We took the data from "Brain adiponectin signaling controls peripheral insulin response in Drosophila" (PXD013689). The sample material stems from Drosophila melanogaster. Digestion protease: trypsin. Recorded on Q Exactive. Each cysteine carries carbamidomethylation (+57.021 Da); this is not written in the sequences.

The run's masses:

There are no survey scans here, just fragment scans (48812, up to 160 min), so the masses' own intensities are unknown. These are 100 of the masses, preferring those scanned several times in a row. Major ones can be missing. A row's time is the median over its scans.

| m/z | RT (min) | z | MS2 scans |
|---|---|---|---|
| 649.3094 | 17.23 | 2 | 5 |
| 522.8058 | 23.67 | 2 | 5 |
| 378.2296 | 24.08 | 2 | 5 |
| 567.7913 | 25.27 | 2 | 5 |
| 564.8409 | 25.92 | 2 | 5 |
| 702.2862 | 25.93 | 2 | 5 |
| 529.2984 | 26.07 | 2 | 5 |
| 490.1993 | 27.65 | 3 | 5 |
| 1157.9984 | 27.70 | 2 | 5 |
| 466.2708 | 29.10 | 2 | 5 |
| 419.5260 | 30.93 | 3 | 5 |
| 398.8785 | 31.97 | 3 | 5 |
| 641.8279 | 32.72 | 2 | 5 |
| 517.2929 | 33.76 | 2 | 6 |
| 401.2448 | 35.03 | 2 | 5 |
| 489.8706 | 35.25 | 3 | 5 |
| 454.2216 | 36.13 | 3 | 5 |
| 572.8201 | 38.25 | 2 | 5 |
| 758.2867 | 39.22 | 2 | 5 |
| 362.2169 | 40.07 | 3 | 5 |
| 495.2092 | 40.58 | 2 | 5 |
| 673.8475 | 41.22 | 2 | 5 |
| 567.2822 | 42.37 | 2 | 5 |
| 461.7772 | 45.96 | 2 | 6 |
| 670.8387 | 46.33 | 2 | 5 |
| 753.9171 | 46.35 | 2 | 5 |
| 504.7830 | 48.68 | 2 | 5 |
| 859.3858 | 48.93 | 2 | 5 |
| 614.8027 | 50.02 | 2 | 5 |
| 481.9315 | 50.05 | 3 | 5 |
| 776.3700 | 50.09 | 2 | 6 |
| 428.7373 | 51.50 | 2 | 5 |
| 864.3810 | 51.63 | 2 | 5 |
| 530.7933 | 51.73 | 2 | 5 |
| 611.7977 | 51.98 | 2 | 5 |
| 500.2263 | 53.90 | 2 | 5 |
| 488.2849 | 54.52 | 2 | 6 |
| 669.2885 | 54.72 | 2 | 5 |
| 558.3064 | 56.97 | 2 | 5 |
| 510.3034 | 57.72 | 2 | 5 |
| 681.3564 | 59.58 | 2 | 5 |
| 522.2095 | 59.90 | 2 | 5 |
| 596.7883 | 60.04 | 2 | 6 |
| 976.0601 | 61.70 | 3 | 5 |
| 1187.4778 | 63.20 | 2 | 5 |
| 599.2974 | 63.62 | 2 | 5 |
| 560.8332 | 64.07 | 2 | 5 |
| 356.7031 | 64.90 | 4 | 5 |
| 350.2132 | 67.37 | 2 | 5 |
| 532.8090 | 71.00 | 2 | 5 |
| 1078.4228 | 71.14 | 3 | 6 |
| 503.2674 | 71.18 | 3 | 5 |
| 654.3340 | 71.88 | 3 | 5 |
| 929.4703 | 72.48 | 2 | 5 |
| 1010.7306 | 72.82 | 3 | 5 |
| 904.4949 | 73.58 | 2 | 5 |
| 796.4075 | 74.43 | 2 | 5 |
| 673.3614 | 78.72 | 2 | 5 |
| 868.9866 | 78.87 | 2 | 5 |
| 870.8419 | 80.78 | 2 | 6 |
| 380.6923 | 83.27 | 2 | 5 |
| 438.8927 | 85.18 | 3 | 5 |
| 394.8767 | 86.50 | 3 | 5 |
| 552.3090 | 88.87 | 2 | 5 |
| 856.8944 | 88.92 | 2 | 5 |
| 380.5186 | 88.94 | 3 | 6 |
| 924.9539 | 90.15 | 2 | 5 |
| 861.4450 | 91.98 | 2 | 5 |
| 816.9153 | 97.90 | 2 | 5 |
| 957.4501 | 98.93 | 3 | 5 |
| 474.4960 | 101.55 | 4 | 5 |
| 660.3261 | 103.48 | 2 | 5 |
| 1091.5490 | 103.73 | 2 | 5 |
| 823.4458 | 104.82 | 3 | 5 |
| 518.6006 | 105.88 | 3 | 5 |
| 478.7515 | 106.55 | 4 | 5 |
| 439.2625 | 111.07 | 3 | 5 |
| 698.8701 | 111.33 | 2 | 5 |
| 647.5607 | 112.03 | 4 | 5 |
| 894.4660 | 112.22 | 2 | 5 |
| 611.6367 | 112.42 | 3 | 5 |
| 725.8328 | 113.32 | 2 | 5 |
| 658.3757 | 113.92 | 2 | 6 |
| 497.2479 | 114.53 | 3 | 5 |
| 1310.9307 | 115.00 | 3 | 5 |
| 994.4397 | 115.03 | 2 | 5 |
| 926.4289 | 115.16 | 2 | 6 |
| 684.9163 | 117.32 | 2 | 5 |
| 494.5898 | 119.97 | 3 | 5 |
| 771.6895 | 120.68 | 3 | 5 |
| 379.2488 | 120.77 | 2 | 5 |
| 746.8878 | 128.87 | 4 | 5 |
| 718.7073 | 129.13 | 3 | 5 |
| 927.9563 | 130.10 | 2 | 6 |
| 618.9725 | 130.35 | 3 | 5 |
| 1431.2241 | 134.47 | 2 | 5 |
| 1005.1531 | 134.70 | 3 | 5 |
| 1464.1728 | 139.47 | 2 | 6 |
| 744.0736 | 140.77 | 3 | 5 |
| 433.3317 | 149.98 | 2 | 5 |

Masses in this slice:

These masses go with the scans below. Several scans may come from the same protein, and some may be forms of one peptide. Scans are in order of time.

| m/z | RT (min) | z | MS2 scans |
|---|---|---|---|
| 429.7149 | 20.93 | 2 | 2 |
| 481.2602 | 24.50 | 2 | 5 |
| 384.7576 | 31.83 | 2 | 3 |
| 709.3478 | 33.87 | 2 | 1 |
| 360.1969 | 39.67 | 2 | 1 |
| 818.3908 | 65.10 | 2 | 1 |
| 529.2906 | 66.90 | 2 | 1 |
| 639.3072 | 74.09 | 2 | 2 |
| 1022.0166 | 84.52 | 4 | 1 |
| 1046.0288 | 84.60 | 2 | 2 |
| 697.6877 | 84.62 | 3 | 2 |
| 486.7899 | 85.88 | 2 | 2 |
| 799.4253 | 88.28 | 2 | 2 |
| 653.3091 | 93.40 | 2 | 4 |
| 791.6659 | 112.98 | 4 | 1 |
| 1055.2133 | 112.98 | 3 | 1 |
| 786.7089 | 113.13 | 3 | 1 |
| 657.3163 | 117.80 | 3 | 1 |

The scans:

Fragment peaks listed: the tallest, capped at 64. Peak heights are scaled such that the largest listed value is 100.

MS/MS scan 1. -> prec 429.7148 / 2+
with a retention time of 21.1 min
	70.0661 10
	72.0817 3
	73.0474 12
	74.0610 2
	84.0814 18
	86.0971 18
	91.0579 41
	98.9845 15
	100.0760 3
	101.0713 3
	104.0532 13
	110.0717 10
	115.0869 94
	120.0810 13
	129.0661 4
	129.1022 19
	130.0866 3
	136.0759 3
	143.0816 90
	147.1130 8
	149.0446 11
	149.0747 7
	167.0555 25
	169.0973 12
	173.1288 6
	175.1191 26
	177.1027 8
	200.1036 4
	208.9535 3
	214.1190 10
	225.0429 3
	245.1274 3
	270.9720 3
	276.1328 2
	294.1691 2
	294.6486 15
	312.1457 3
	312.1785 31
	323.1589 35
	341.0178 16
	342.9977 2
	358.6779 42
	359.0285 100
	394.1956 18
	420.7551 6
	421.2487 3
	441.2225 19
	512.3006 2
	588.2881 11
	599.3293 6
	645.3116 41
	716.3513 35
Peptide call: AAAGFEHR
Confidence: 99%
Not ruled out: none close
Source protein: Eukaryotic translation initiation factor 5B (eIF5B, Q9NJH7)
Ions assigned: 175.1191: y1, 312.1785: y2, 441.2225: y3, 588.2881: y4, 294.6486: y4(2+), 645.3116: y5, 323.1589: y5(2+), 716.3513: y6, 358.6779: y6(2+), 394.1956: y7(2+), 143.0816: b2, 214.1190: b3, 294.1691: y2-18, 115.0869: a2, 101.0713: int. AG-28, 129.0661: int. AG, 200.1036: int. AAG, 276.1328: int. AGF, 110.0717: H immonium, 120.0810: F immonium

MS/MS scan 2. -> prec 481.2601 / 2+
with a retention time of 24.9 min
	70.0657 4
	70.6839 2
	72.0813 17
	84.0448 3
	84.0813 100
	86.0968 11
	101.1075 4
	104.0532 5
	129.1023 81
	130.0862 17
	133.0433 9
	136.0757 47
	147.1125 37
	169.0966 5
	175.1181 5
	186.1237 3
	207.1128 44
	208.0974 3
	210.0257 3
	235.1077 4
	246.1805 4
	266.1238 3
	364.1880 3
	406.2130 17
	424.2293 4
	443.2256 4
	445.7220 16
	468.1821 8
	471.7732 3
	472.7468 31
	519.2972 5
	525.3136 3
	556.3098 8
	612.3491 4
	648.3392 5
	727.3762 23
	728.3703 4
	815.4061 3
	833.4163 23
Peptide call: KGQEICVK
Confidence: 99%
Not ruled out: none close
Source protein: Eukaryotic translation initiation factor 5B (eIF5B, Q9NJH7)
Ions assigned: 147.1125: y1, 246.1805: y2, 406.2130: y3, 519.2972: y4, 648.3392: y5, 833.4163: y7, 186.1237: b2, 443.2256: b4, 556.3098: b5, 815.4061: b7, 129.1023: y1-18, 130.0862: y1-17, 169.0966: b2-17, 101.1075: a1, 472.7468: p-17(2+), 72.0813: V immonium, 84.0448: E-18 immonium, 84.0813: K-17 immonium, 86.0968: L/I immonium, 133.0433: C(cam) immonium

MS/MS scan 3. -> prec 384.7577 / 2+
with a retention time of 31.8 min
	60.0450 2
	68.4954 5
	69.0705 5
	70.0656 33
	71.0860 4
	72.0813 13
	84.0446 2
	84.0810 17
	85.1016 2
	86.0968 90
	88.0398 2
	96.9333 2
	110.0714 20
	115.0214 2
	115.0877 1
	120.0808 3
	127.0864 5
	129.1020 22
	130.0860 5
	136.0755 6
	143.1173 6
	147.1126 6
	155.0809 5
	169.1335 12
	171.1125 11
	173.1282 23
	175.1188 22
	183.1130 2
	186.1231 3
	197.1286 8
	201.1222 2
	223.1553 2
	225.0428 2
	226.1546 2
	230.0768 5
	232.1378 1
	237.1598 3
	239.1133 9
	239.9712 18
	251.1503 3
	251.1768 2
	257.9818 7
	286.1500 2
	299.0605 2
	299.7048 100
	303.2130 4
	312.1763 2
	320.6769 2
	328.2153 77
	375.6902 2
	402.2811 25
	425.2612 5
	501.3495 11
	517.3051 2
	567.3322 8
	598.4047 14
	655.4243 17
Peptide call: IGPVVKR
Confidence: 99%
Not ruled out: none close
Source protein: Eukaryotic translation initiation factor 5B (eIF5B, Q9NJH7)
Ions assigned: 175.1188: y1, 303.2130: y2, 402.2811: y3, 501.3495: y4, 251.1768: y4(2+), 598.4047: y5, 299.7048: y5(2+), 655.4243: y6, 328.2153: y6(2+), 171.1125: b2, 143.1173: a2, 127.0864: int. GP-28, 155.0809: int. GP, 169.1335: int. PV-28, 197.1286: int. PV, 70.0656: P immonium, 72.0813: V immonium, 84.0810: K-17 immonium, 86.0968: L/I immonium

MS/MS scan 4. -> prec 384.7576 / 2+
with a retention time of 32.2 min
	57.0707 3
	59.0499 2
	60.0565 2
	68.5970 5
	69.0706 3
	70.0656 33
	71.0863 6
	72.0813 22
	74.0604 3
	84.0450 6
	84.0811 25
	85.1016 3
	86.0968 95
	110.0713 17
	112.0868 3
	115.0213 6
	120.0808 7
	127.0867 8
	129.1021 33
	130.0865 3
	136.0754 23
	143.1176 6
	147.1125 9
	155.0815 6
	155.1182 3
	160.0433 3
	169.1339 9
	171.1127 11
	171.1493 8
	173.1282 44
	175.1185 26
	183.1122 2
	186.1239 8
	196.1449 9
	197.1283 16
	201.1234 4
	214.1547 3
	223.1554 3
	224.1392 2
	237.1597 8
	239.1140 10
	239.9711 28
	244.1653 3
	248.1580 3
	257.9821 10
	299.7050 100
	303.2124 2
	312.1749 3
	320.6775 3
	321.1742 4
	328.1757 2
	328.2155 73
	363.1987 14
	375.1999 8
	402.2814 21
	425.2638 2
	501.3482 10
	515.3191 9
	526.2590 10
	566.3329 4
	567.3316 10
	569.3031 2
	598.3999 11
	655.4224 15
Same precursor as scan 3 and at about the same time. Recurring here: that scan's y1, y2, y3, y4, y5, y5(2+), y6 and y6(2+).
Peptide call: IGPVVKR
Confidence: 99%
Not ruled out: none close
Source protein: Eukaryotic translation initiation factor 5B (eIF5B, Q9NJH7)
Ions assigned: 175.1185: y1, 303.2124: y2, 402.2814: y3, 501.3482: y4, 598.3999: y5, 299.7050: y5(2+), 655.4224: y6, 328.2155: y6(2+), 171.1127: b2, 143.1176: a2, 127.0867: int. GP-28, 155.0815: int. GP, 169.1339: int. PV-28, 197.1283: int. PV, 70.0656: P immonium, 72.0813: V immonium, 84.0811: K-17 immonium, 86.0968: L/I immonium, 112.0868: R-17 immonium

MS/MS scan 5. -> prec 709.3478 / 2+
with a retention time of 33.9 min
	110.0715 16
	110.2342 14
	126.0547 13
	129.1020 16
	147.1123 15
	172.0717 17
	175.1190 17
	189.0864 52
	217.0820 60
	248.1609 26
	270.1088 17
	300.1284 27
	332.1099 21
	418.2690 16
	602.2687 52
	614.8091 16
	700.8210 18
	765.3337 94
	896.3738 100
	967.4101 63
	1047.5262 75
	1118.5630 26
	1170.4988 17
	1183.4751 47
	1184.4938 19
Peptide call: GNQAGDDDVKAVTK
Confidence: 90%
Not ruled out: none close
Source protein: Eukaryotic translation initiation factor 5B (eIF5B, Q9NJH7)
Ions assigned: 147.1123: y1, 248.1609: y2, 418.2690: y4, 1047.5262: y10, 1118.5630: y11, 172.0717: b2, 300.1284: b3, 129.1020: y1-18, 614.8091: y12-18(2+)

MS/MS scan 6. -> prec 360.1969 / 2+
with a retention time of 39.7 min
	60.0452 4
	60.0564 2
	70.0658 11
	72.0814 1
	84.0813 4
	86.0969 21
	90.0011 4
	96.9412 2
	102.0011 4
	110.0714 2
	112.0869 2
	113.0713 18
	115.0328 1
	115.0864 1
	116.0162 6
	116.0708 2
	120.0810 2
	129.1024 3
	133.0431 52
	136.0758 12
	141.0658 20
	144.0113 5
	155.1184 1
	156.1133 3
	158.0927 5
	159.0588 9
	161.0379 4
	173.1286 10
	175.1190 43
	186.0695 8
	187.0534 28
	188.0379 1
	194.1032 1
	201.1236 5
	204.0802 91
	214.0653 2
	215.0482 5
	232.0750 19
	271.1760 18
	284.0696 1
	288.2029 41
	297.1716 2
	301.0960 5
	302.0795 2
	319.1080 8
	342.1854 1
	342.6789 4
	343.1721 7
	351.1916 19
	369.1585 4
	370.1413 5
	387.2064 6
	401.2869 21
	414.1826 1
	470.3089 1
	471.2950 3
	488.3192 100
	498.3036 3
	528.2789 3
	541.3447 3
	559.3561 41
Peptide call: CAKGGVK
Confidence: 60%
Not ruled out: none close
Source protein: Zydeco, isoform F (zyd, Q5LJX8), if the peptide is right
Ions assigned: 488.3192: y5, 559.3561: y6, 232.0750: b2, 129.1024: y1-18, 471.2950: y5-17, 214.0653: b2-18, 133.0431: a1, 204.0802: a2, 351.1916: p-18(2+), 72.0814: V immonium, 84.0813: K-17 immonium

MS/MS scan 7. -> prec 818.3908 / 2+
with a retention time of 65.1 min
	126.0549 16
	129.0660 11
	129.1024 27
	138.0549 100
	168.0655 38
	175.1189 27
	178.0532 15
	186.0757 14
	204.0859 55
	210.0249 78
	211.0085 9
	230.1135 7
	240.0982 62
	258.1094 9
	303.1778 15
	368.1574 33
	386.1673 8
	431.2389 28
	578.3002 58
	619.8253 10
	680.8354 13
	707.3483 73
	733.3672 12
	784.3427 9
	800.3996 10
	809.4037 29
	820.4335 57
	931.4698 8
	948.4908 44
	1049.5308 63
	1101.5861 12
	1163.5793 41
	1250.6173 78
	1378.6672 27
Peptide call: EQQSNTQLEFQQR
Confidence: 99%
Not ruled out: none close
Source protein: Eukaryotic translation initiation factor 5B (eIF5B, Q9NJH7)
Ions assigned: 175.1189: y1, 303.1778: y2, 431.2389: y3, 578.3002: y4, 707.3483: y5, 820.4335: y6, 948.4908: y7, 1049.5308: y8, 1163.5793: y9, 1250.6173: y10, 1378.6672: y11, 258.1094: b2, 386.1673: b3, 931.4698: y7-17, 680.8354: y11-18(2+), 240.0982: b2-18, 368.1574: b3-18, 230.1135: a2

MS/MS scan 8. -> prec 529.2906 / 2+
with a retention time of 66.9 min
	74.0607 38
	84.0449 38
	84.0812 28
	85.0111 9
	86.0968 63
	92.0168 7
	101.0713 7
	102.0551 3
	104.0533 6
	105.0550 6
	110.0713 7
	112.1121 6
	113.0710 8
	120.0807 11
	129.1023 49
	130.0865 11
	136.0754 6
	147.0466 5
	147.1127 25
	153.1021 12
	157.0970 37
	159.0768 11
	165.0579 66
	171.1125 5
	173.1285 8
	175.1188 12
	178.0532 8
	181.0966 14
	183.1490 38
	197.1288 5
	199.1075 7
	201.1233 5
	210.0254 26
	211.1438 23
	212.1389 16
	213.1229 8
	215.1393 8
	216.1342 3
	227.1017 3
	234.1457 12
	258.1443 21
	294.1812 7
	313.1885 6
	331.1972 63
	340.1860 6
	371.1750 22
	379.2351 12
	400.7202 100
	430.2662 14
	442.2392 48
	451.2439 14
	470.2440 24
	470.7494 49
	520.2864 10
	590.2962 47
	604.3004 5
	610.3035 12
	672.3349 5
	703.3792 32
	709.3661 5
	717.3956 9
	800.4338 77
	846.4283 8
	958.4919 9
Peptide call: VGTPICVPSK
Confidence: 99%
Not ruled out: none close
Source protein: Eukaryotic translation initiation factor 5B (eIF5B, Q9NJH7)
Ions assigned: 147.1127: y1, 234.1457: y2, 331.1972: y3, 430.2662: y4, 590.2962: y5, 703.3792: y6, 800.4338: y7, 400.7202: y7(2+), 451.2439: y8(2+), 157.0970: b2, 258.1443: b3, 130.0865: y1-17, 216.1342: y2-18, 313.1885: y3-18, 442.2392: y8-18(2+), 470.7494: y9-18(2+), 610.3035: b6-18, 709.3661: b7-18, 129.1023: a2, 520.2864: p-18(2+), 159.0768: int. GT, 171.1125: int. TP-28, 181.0966: int. TP-18, 183.1490: int. PI-28, 197.1288: int. VP, 199.1075: int. TP, 211.1438: int. PI, 371.1750: int. PIC, 470.2440: int. PICV, 74.0607: T immonium, 84.0812: K-17 immonium, 86.0968: L/I immonium

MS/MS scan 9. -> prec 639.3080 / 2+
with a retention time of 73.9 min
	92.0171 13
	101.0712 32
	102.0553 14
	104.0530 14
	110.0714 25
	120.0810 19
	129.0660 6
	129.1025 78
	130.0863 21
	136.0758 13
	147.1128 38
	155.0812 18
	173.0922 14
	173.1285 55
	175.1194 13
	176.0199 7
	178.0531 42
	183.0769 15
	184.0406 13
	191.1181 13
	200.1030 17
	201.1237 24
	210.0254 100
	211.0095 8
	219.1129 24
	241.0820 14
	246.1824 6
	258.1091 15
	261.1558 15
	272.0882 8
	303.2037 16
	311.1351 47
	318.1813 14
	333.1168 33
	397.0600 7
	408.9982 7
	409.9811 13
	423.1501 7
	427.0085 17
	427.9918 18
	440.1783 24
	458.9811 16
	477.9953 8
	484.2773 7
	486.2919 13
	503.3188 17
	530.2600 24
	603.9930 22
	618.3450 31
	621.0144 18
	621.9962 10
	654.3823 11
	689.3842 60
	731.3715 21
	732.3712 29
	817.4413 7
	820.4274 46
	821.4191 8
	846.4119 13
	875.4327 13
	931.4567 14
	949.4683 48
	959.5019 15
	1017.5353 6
Peptide call: EAQEMADSLGVK
Confidence: 99%
Not ruled out: none close
Source protein: Eukaryotic translation initiation factor 5B (eIF5B, Q9NJH7)
Ions assigned: 147.1128: y1, 246.1824: y2, 303.2037: y3, 503.3188: y5, 618.3450: y6, 689.3842: y7, 820.4274: y8, 949.4683: y9, 129.1025: y1-18, 130.0863: y1-17, 486.2919: y5-17, 931.4567: y9-18, 530.2600: y10-18(2+), 183.0769: b2-18, 311.1351: b3-18, 440.1783: b4-18, 102.0553: a1, 173.0922: a2, 101.0712: Q immonium, 104.0530: M immonium

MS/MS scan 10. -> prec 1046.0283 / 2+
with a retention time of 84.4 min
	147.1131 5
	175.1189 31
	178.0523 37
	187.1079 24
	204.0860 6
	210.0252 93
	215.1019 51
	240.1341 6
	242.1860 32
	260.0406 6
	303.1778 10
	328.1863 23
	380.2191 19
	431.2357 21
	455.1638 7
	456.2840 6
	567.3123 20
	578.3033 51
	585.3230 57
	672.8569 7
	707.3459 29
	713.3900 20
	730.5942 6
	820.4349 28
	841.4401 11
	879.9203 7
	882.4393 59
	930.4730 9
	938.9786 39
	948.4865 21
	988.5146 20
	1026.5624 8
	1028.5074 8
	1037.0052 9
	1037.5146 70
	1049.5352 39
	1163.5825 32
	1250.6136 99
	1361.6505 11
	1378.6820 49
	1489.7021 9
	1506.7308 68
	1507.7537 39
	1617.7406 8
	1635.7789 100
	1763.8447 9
Relative to scan 7, the neutral mass is about 455.27 Da heavier. The peaks in common include scan 7's y4, y5, y6, y7, y8, y9, y10 and y11. Shifted by that mass: scan 7's b2 to 713.3900 (b6 here), b3 to 841.4401 (b7 here).
Peptide call: DVLKEQQSNTQLEFQQR
Confidence: 99%
Not ruled out: none close
Source protein: Eukaryotic translation initiation factor 5B (eIF5B, Q9NJH7)
Ions assigned: 175.1189: y1, 303.1778: y2, 431.2357: y3, 578.3033: y4, 707.3459: y5, 820.4349: y6, 948.4865: y7, 1049.5352: y8, 1163.5825: y9, 1250.6136: y10, 1378.6820: y11, 1506.7308: y12, 1635.7789: y13, 882.4393: y14(2+), 938.9786: y15(2+), 988.5146: y16(2+), 215.1019: b2, 328.1863: b3, 456.2840: b4, 585.3230: b5, 713.3900: b6, 841.4401: b7, 930.4730: y7-18, 1361.6505: y11-17, 1489.7021: y12-17, 567.3123: b5-18, 187.1079: a2, 1037.5146: p-17(2+), 242.1860: int. LK

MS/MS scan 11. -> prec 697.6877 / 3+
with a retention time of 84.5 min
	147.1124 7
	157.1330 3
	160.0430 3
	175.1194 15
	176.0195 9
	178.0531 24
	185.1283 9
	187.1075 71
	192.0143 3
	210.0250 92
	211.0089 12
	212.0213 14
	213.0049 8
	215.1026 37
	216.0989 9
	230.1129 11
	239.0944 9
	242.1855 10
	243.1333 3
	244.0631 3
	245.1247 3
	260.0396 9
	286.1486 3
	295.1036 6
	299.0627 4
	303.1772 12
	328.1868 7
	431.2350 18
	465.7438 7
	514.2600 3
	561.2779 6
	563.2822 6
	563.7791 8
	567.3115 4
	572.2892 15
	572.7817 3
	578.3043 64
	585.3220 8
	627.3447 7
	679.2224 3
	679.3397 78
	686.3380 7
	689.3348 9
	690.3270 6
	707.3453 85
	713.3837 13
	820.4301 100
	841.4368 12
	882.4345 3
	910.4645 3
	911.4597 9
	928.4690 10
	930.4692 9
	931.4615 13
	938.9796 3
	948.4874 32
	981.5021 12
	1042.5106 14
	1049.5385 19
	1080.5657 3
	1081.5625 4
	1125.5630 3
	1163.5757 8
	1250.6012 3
Same neutral mass as scan 10, at another charge and at about the same time. Shared peaks include that scan's y5, y6, y7, y8, y9, y10, y14(2+) and y15(2+).
Peptide call: DVLKEQQSNTQLEFQQR
Confidence: 99%
Not ruled out: none close
Source protein: Eukaryotic translation initiation factor 5B (eIF5B, Q9NJH7)
Ions assigned: 175.1194: y1, 303.1772: y2, 431.2350: y3, 578.3043: y4, 707.3453: y5, 820.4301: y6, 948.4874: y7, 1049.5385: y8, 1163.5757: y9, 1250.6012: y10, 882.4345: y14(2+), 938.9796: y15(2+), 215.1026: b2, 328.1868: b3, 585.3220: b5, 713.3837: b6, 841.4368: b7, 928.4690: b8, 1042.5106: b9, 572.2892: b10(2+), 286.1486: y2-17, 561.2779: y4-17, 689.3348: y5-18, 690.3270: y5-17, 930.4692: y7-18, 931.4615: y7-17, 465.7438: y7-18(2+), 567.3115: b5-18, 910.4645: b8-18, 1125.5630: b10-18, 563.2822: b10-18(2+), 563.7791: b10-17(2+), 187.1075: a2, 216.0989: int. QS, 230.1129: int. TQ, 242.1855: int. LK, 243.1333: int. LE, 514.2600: int. KEQQ

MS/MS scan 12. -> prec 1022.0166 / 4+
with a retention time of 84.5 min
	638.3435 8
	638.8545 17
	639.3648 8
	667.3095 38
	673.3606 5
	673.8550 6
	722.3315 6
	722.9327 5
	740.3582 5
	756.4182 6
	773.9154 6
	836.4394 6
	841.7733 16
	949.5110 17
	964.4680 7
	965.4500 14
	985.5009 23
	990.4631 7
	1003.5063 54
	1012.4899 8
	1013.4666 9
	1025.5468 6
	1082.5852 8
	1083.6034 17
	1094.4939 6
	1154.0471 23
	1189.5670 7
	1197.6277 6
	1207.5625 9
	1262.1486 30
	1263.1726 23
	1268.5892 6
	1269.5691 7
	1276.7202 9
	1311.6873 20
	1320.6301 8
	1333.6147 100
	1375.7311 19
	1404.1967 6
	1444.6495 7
Peptide call: AATEPKPKPVEKPAPEPEPVATEEVQPAAEEEEEKSSK as its M+2 isotope
Confidence: 60%
Not ruled out: none close
Source protein: Eukaryotic translation initiation factor 5B (eIF5B, Q9NJH7), if the peptide is right
Ions assigned: 965.4500: y8, 1094.4939: y9, 1333.6147: y12, 667.3095: y12(2+), 1276.7202: b12, 638.8545: b12(2+), 1082.5852: b21(2+), 1197.6277: b23(2+), 1262.1486: b24(2+), 841.7733: b24(3+), 1311.6873: b25(2+), 1375.7311: b26(2+), 1444.6495: y13-17, 722.3315: y13-18(2+)

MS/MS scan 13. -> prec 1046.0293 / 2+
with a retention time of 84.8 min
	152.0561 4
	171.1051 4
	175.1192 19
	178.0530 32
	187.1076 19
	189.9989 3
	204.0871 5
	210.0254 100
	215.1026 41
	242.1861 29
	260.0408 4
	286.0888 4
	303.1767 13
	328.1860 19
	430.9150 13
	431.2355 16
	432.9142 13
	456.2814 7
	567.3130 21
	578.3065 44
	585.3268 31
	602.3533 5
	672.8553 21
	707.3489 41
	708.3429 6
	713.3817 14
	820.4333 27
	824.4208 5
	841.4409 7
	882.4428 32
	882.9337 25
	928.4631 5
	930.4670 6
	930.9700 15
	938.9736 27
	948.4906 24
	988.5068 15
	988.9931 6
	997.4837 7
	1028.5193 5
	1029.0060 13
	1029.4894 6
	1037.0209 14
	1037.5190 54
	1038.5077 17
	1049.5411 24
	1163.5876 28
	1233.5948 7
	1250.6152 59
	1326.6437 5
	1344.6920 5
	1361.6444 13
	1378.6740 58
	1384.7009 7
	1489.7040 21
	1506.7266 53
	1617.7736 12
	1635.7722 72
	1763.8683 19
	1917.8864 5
Same precursor as scan 10 and at about the same time. The peaks in common include that scan's y9, y10, y11, y12, y13, y14(2+), y15(2+) and y16(2+).
Peptide call: DVLKEQQSNTQLEFQQR
Confidence: 99%
Not ruled out: none close
Source protein: Eukaryotic translation initiation factor 5B (eIF5B, Q9NJH7)
Ions assigned: 175.1192: y1, 303.1767: y2, 431.2355: y3, 578.3065: y4, 707.3489: y5, 820.4333: y6, 948.4906: y7, 1049.5411: y8, 1163.5876: y9, 1250.6152: y10, 1378.6740: y11, 1506.7266: y12, 1635.7722: y13, 1763.8683: y14, 882.4428: y14(2+), 938.9736: y15(2+), 988.5068: y16(2+), 215.1026: b2, 328.1860: b3, 456.2814: b4, 585.3268: b5, 713.3817: b6, 841.4409: b7, 928.4631: b8, 1384.7009: b12, 930.4670: y7-18, 1233.5948: y10-17, 1361.6444: y11-17, 1489.7040: y12-17, 1617.7736: y13-18, 567.3130: b5-18, 824.4208: b7-17, 187.1076: a2, 1037.0209: p-18(2+), 1037.5190: p-17(2+), 242.1861: int. LK

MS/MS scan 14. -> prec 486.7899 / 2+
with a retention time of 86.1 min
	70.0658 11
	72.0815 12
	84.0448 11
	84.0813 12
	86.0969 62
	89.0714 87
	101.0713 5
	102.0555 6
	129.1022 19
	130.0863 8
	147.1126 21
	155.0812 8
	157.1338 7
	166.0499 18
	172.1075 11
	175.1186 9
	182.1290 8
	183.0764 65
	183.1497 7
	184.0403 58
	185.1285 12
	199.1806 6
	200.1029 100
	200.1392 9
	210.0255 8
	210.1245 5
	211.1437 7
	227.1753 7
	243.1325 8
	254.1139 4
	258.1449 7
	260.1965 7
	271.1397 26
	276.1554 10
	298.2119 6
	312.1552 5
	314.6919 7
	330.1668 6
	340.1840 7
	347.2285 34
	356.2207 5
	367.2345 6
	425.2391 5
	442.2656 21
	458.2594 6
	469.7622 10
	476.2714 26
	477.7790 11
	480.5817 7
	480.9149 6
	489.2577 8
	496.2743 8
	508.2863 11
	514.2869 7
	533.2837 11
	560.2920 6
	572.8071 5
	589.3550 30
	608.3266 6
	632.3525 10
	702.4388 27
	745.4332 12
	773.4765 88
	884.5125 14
Peptide call: AQALLESLK
Confidence: 99%
Not ruled out: none close
Source protein: Eukaryotic translation initiation factor 5B (eIF5B, Q9NJH7)
Ions assigned: 147.1126: y1, 260.1965: y2, 347.2285: y3, 476.2714: y4, 589.3550: y5, 702.4388: y6, 773.4765: y7, 200.1029: b2, 271.1397: b3, 129.1022: y1-18, 130.0863: y1-17, 458.2594: y4-18, 884.5125: y8-17, 442.2656: y8-18(2+), 183.0764: b2-17, 254.1139: b3-17, 172.1075: a2, 477.7790: p-18(2+), 157.1338: int. AL-28, 185.1285: int. AL, 199.1806: int. LL-28, 227.1753: int. LL, 243.1325: int. LE, 298.2119: int. ALL, 312.1552: int. LES-18, 330.1668: int. LES, 356.2207: int. LLE, 84.0448: E-18 immonium, 84.0813: K-17 immonium, 86.0969: L/I immonium, 101.0713: Q immonium, 102.0555: E immonium

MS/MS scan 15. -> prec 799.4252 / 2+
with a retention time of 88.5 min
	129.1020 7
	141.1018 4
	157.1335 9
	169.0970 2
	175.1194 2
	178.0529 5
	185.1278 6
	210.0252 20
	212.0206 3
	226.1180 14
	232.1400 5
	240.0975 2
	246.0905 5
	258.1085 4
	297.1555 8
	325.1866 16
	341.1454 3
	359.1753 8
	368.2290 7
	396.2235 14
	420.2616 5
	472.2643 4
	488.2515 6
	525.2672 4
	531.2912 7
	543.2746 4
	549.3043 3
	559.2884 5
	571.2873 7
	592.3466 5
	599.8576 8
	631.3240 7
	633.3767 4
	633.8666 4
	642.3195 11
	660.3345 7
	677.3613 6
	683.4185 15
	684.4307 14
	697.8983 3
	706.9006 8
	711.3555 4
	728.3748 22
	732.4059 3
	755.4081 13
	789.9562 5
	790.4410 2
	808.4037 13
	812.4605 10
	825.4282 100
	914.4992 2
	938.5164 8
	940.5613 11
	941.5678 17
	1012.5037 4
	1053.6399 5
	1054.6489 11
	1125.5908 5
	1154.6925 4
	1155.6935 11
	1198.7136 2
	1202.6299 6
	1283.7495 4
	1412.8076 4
Peptide call: NMLIIADAPPEKER as its M+1 isotope
Confidence: 55%
Not ruled out: none close
Source protein: Ctr9, isoform A (Ctr9, Q7K0X3), if the peptide is right
Ions assigned: 175.1194: y1, 755.4081: y6, 1012.5037: y9, 1125.5908: y10, 246.0905: b2, 359.1753: b3, 472.2643: b4, 825.4282: b8-17, 258.1085: int. ADA

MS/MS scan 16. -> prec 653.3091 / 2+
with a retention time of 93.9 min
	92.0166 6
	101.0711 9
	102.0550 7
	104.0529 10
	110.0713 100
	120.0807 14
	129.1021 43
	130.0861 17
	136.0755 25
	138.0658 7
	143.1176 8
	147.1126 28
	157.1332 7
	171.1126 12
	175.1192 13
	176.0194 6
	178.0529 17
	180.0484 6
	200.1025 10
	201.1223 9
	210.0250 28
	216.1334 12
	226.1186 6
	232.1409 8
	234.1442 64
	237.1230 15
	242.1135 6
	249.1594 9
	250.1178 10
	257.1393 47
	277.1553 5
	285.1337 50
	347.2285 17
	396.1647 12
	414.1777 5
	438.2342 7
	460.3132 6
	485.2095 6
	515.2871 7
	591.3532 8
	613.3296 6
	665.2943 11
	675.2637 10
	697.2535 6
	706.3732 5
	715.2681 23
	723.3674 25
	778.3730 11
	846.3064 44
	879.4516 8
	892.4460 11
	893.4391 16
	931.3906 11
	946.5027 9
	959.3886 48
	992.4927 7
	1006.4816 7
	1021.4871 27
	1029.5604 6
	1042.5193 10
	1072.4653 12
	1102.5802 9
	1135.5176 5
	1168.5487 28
Peptide call: HFEADDMLISK
Confidence: 99%
Not ruled out: none close
Source protein: Eukaryotic translation initiation factor 5B (eIF5B, Q9NJH7)
Ions assigned: 147.1126: y1, 234.1442: y2, 347.2285: y3, 460.3132: y4, 591.3532: y5, 706.3732: y6, 892.4460: y8, 1021.4871: y9, 1168.5487: y10, 285.1337: b2, 414.1777: b3, 485.2095: b4, 715.2681: b6, 846.3064: b7, 959.3886: b8, 1072.4653: b9, 129.1021: y1-18, 130.0861: y1-17, 216.1334: y2-18, 396.1647: b3-18, 697.2535: b6-18, 257.1393: a2, 931.3906: a8, 201.1223: int. IS, 102.0550: E immonium, 104.0529: M immonium, 110.0713: H immonium, 120.0807: F immonium

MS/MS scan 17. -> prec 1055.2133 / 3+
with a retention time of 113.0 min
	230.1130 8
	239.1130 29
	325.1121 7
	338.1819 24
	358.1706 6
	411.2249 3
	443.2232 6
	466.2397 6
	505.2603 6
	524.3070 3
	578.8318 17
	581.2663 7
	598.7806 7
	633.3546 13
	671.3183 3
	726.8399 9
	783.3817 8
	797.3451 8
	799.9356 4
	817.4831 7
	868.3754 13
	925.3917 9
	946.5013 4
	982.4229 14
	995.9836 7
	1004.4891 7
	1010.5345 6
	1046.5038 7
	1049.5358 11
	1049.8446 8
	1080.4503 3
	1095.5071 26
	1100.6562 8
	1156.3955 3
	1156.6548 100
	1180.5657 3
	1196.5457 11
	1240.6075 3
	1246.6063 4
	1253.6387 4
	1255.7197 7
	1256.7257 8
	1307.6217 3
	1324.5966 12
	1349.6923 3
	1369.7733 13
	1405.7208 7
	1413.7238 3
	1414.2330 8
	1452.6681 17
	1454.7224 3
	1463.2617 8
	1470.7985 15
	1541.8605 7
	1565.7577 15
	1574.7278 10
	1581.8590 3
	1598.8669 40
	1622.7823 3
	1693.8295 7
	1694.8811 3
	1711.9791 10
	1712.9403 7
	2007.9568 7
Peptide call: THVQDSEAGGITQQIGATNVPIEAIKEQTK
Confidence: 99%
Not ruled out: none close
Source protein: Eukaryotic translation initiation factor 5B (eIF5B, Q9NJH7)
Ions assigned: 505.2603: y4, 633.3546: y5, 817.4831: y7, 1156.6548: y10, 578.8318: y10(2+), 1255.7197: y11, 1369.7733: y12, 1470.7985: y13, 1541.8605: y14, 1598.8669: y15, 799.9356: y15(2+), 1711.9791: y16, 1349.6923: y26(2+), 1413.7238: y27(2+), 1463.2617: y28(2+), 239.1130: b2, 338.1819: b3, 466.2397: b4, 581.2663: b5, 797.3451: b7, 868.3754: b8, 925.3917: b9, 982.4229: b10, 1095.5071: b11, 1196.5457: b12, 598.7806: b12(2+), 1324.5966: b13, 1452.6681: b14, 726.8399: b14(2+), 1565.7577: b15, 783.3817: b15(2+), 1622.7823: b16, 1693.8295: b17, 2007.9568: b20, 1004.4891: b20(2+), 1581.8590: y15-17, 1454.7224: y28-17(2+), 995.9836: b20-17(2+), 1049.5358: p-17(3+), 230.1130: int. TQ, 358.1706: int. TQQ, 411.2249: int. PIEA, 524.3070: int. PIEAI, 1256.7257: y11 M+1, 1414.2330: y27(2+) M+1

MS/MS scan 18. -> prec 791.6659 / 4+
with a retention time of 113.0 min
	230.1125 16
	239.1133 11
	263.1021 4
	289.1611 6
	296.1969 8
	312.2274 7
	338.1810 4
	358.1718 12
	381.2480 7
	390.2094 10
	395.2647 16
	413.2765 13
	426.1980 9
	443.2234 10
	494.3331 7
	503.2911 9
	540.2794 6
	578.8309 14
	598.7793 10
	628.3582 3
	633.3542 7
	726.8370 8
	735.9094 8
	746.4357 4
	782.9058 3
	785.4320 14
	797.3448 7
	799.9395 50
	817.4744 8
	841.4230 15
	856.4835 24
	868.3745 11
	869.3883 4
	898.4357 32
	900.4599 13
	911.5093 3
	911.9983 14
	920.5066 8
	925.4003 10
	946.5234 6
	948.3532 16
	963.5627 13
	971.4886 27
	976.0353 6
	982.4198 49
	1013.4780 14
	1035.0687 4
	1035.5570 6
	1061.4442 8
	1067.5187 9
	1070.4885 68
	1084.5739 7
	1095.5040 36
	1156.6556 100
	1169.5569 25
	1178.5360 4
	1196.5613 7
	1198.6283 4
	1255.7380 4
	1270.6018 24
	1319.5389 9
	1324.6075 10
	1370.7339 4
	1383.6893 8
The same neutral mass as scan 17, at another charge and at about the same time. The peaks in common include that scan's b12(2+), b13, b14(2+), y5, y7, y10, y10(2+) and y15(2+).
Peptide call: THVQDSEAGGITQQIGATNVPIEAIKEQTK
Confidence: 90%
Not ruled out: none close
Source protein: Eukaryotic translation initiation factor 5B (eIF5B, Q9NJH7)
Ions assigned: 633.3542: y5, 746.4357: y6, 817.4744: y7, 946.5234: y8, 1156.6556: y10, 578.8309: y10(2+), 628.3582: y11(2+), 735.9094: y13(2+), 799.9395: y15(2+), 856.4835: y16(2+), 920.5066: y17(2+), 1035.0687: y19(2+), 239.1133: b2, 338.1810: b3, 797.3448: b7, 868.3745: b8, 925.4003: b9, 982.4198: b10, 1095.5040: b11, 1196.5613: b12, 598.7793: b12(2+), 1324.6075: b13, 726.8370: b14(2+), 911.5093: y17-18(2+), 911.9983: y17-17(2+), 976.0353: y18-17(2+), 1178.5360: b12-18, 230.1125: int. TQ, 358.1718: int. TQQ
Probably co-isolated: VVITVGDGPGFYTTR (2+, m/z 791.42): 312.2274: b3, 413.2765: b4, 540.2794: y4, 841.4230: y7, 898.4357: y8, 1070.4885: y10, 1169.5569: y11, 1270.6018: y12, 1383.6893: y13

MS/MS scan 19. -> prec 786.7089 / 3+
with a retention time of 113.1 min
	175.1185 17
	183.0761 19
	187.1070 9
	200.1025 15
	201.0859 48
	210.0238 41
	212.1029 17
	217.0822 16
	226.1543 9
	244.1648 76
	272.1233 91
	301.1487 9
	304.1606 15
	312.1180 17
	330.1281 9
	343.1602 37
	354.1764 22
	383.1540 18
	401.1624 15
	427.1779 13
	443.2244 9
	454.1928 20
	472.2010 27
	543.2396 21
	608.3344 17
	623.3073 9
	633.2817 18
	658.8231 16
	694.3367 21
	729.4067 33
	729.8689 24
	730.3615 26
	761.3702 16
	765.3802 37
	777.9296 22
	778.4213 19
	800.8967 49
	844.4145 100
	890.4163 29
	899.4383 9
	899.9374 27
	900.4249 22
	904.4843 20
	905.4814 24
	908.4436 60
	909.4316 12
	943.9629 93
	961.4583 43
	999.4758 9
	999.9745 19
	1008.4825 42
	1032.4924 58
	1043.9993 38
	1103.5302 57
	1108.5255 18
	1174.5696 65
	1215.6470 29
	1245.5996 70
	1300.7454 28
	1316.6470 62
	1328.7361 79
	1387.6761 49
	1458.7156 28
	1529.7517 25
Peptide call: AAEAEAQSAAAAAAAAAAEKAEEER
Confidence: 99%
Not ruled out: none close
Source protein: Eukaryotic translation initiation factor 5B (eIF5B, Q9NJH7)
Ions assigned: 175.1185: y1, 304.1606: y2, 633.2817: y5, 761.3702: y6, 890.4163: y7, 961.4583: y8, 1032.4924: y9, 1103.5302: y10, 1174.5696: y11, 1245.5996: y12, 623.3073: y12(2+), 1316.6470: y13, 658.8231: y13(2+), 1387.6761: y14, 694.3367: y14(2+), 1458.7156: y15, 1529.7517: y16, 765.3802: y16(2+), 800.8967: y17(2+), 844.4145: y18(2+), 908.4436: y19(2+), 943.9629: y20(2+), 1008.4825: y21(2+), 1043.9993: y22(2+), 1108.5255: y23(2+), 272.1233: b3, 343.1602: b4, 472.2010: b5, 543.2396: b6, 899.4383: y19-18(2+), 899.9374: y19-17(2+), 999.4758: y21-18(2+), 999.9745: y21-17(2+), 454.1928: b5-18, 183.0761: int. AE-18, 200.1025: int. AQ, 201.0859: int. AE, 301.1487: int. SAAA, 312.1180: int. EAE-18, 330.1281: int. EAE, 401.1624: int. AEAE

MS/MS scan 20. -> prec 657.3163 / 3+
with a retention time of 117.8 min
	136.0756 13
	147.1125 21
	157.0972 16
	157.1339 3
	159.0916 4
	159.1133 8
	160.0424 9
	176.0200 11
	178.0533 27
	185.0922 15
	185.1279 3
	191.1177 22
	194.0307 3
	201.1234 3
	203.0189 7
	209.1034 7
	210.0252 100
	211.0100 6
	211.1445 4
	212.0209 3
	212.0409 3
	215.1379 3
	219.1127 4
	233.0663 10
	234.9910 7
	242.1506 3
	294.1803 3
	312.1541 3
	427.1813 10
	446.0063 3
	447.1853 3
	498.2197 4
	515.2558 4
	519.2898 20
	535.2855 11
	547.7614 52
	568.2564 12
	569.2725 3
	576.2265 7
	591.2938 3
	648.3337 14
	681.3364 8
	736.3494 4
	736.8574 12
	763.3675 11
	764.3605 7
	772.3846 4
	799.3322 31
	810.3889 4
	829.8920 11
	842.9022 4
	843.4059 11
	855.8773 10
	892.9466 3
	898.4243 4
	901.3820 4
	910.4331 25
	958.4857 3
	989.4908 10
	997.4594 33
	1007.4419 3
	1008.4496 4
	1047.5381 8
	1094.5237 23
Peptide call: (pyro)-QSIDACKDYFRDDLIK
Confidence: 90%
Not ruled out: none close
Source protein: Eukaryotic translation initiation factor 5B (eIF5B, Q9NJH7)
Ions assigned: 147.1125: y1, 535.2855: y8(2+), 736.8574: y11(2+), 772.3846: y12(2+), 829.8920: y13(2+), 591.2938: y14(3+), 312.1541: b3, 427.1813: b4, 498.2197: b5, 901.3820: b8, 799.3322: b13(2+), 855.8773: b14(2+), 648.3337: y10-17(2+), 763.3675: y12-18(2+), 136.0756: Y immonium

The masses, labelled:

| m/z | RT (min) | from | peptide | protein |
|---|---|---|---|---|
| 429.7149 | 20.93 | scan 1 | AAAGFEHR | eIF5B |
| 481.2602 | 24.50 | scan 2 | KGQEICVK | eIF5B |
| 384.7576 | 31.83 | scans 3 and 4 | IGPVVKR | eIF5B |
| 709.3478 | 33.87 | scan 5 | GNQAGDDDVKAVTK | eIF5B |
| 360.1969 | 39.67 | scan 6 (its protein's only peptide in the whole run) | CAKGGVK (uncertain) | zyd, if the peptide is right (rests on one peptide) |
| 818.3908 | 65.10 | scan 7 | EQQSNTQLEFQQR | eIF5B |
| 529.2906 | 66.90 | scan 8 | VGTPICVPSK | eIF5B |
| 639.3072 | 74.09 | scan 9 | EAQEMADSLGVK | eIF5B |
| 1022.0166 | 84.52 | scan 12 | AATEPKPKPVEKPAPEPEPVATEEVQPAAEEEEEKSSK as its M+2 isotope (uncertain) | eIF5B, if the peptide is right |
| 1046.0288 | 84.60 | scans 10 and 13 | DVLKEQQSNTQLEFQQR | eIF5B |
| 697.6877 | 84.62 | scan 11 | DVLKEQQSNTQLEFQQR | eIF5B |
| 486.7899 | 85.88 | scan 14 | AQALLESLK | eIF5B |
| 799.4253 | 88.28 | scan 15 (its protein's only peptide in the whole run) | NMLIIADAPPEKER as its M+1 isotope (uncertain) | Ctr9, if the peptide is right (rests on one peptide) |
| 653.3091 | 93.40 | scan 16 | HFEADDMLISK | eIF5B |
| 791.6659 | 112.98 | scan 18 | THVQDSEAGGITQQIGATNVPIEAIKEQTK | eIF5B |
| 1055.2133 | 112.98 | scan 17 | THVQDSEAGGITQQIGATNVPIEAIKEQTK | eIF5B |
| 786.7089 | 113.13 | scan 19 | AAEAEAQSAAAAAAAAAAEKAEEER | eIF5B |
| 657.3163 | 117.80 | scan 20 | (pyro)-QSIDACKDYFRDDLIK | eIF5B |

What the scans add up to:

- Scans 1, 2, 3, 4, 5, 7, 8, 9, 10, 11, 13, 14, 16, 17, 18, 19 and 20: 13 peptides of Eukaryotic translation initiation factor 5B (eIF5B, Q9NJH7). These scans cover residues 44-57, 382-390, 430-454, 578-607, 611-618, 698-714, 934-940, 968-979, 1045-1054, 1077-1084, 1099-1109 and 1113-1128 of its 1144 residues. Scan 12 may belong here too.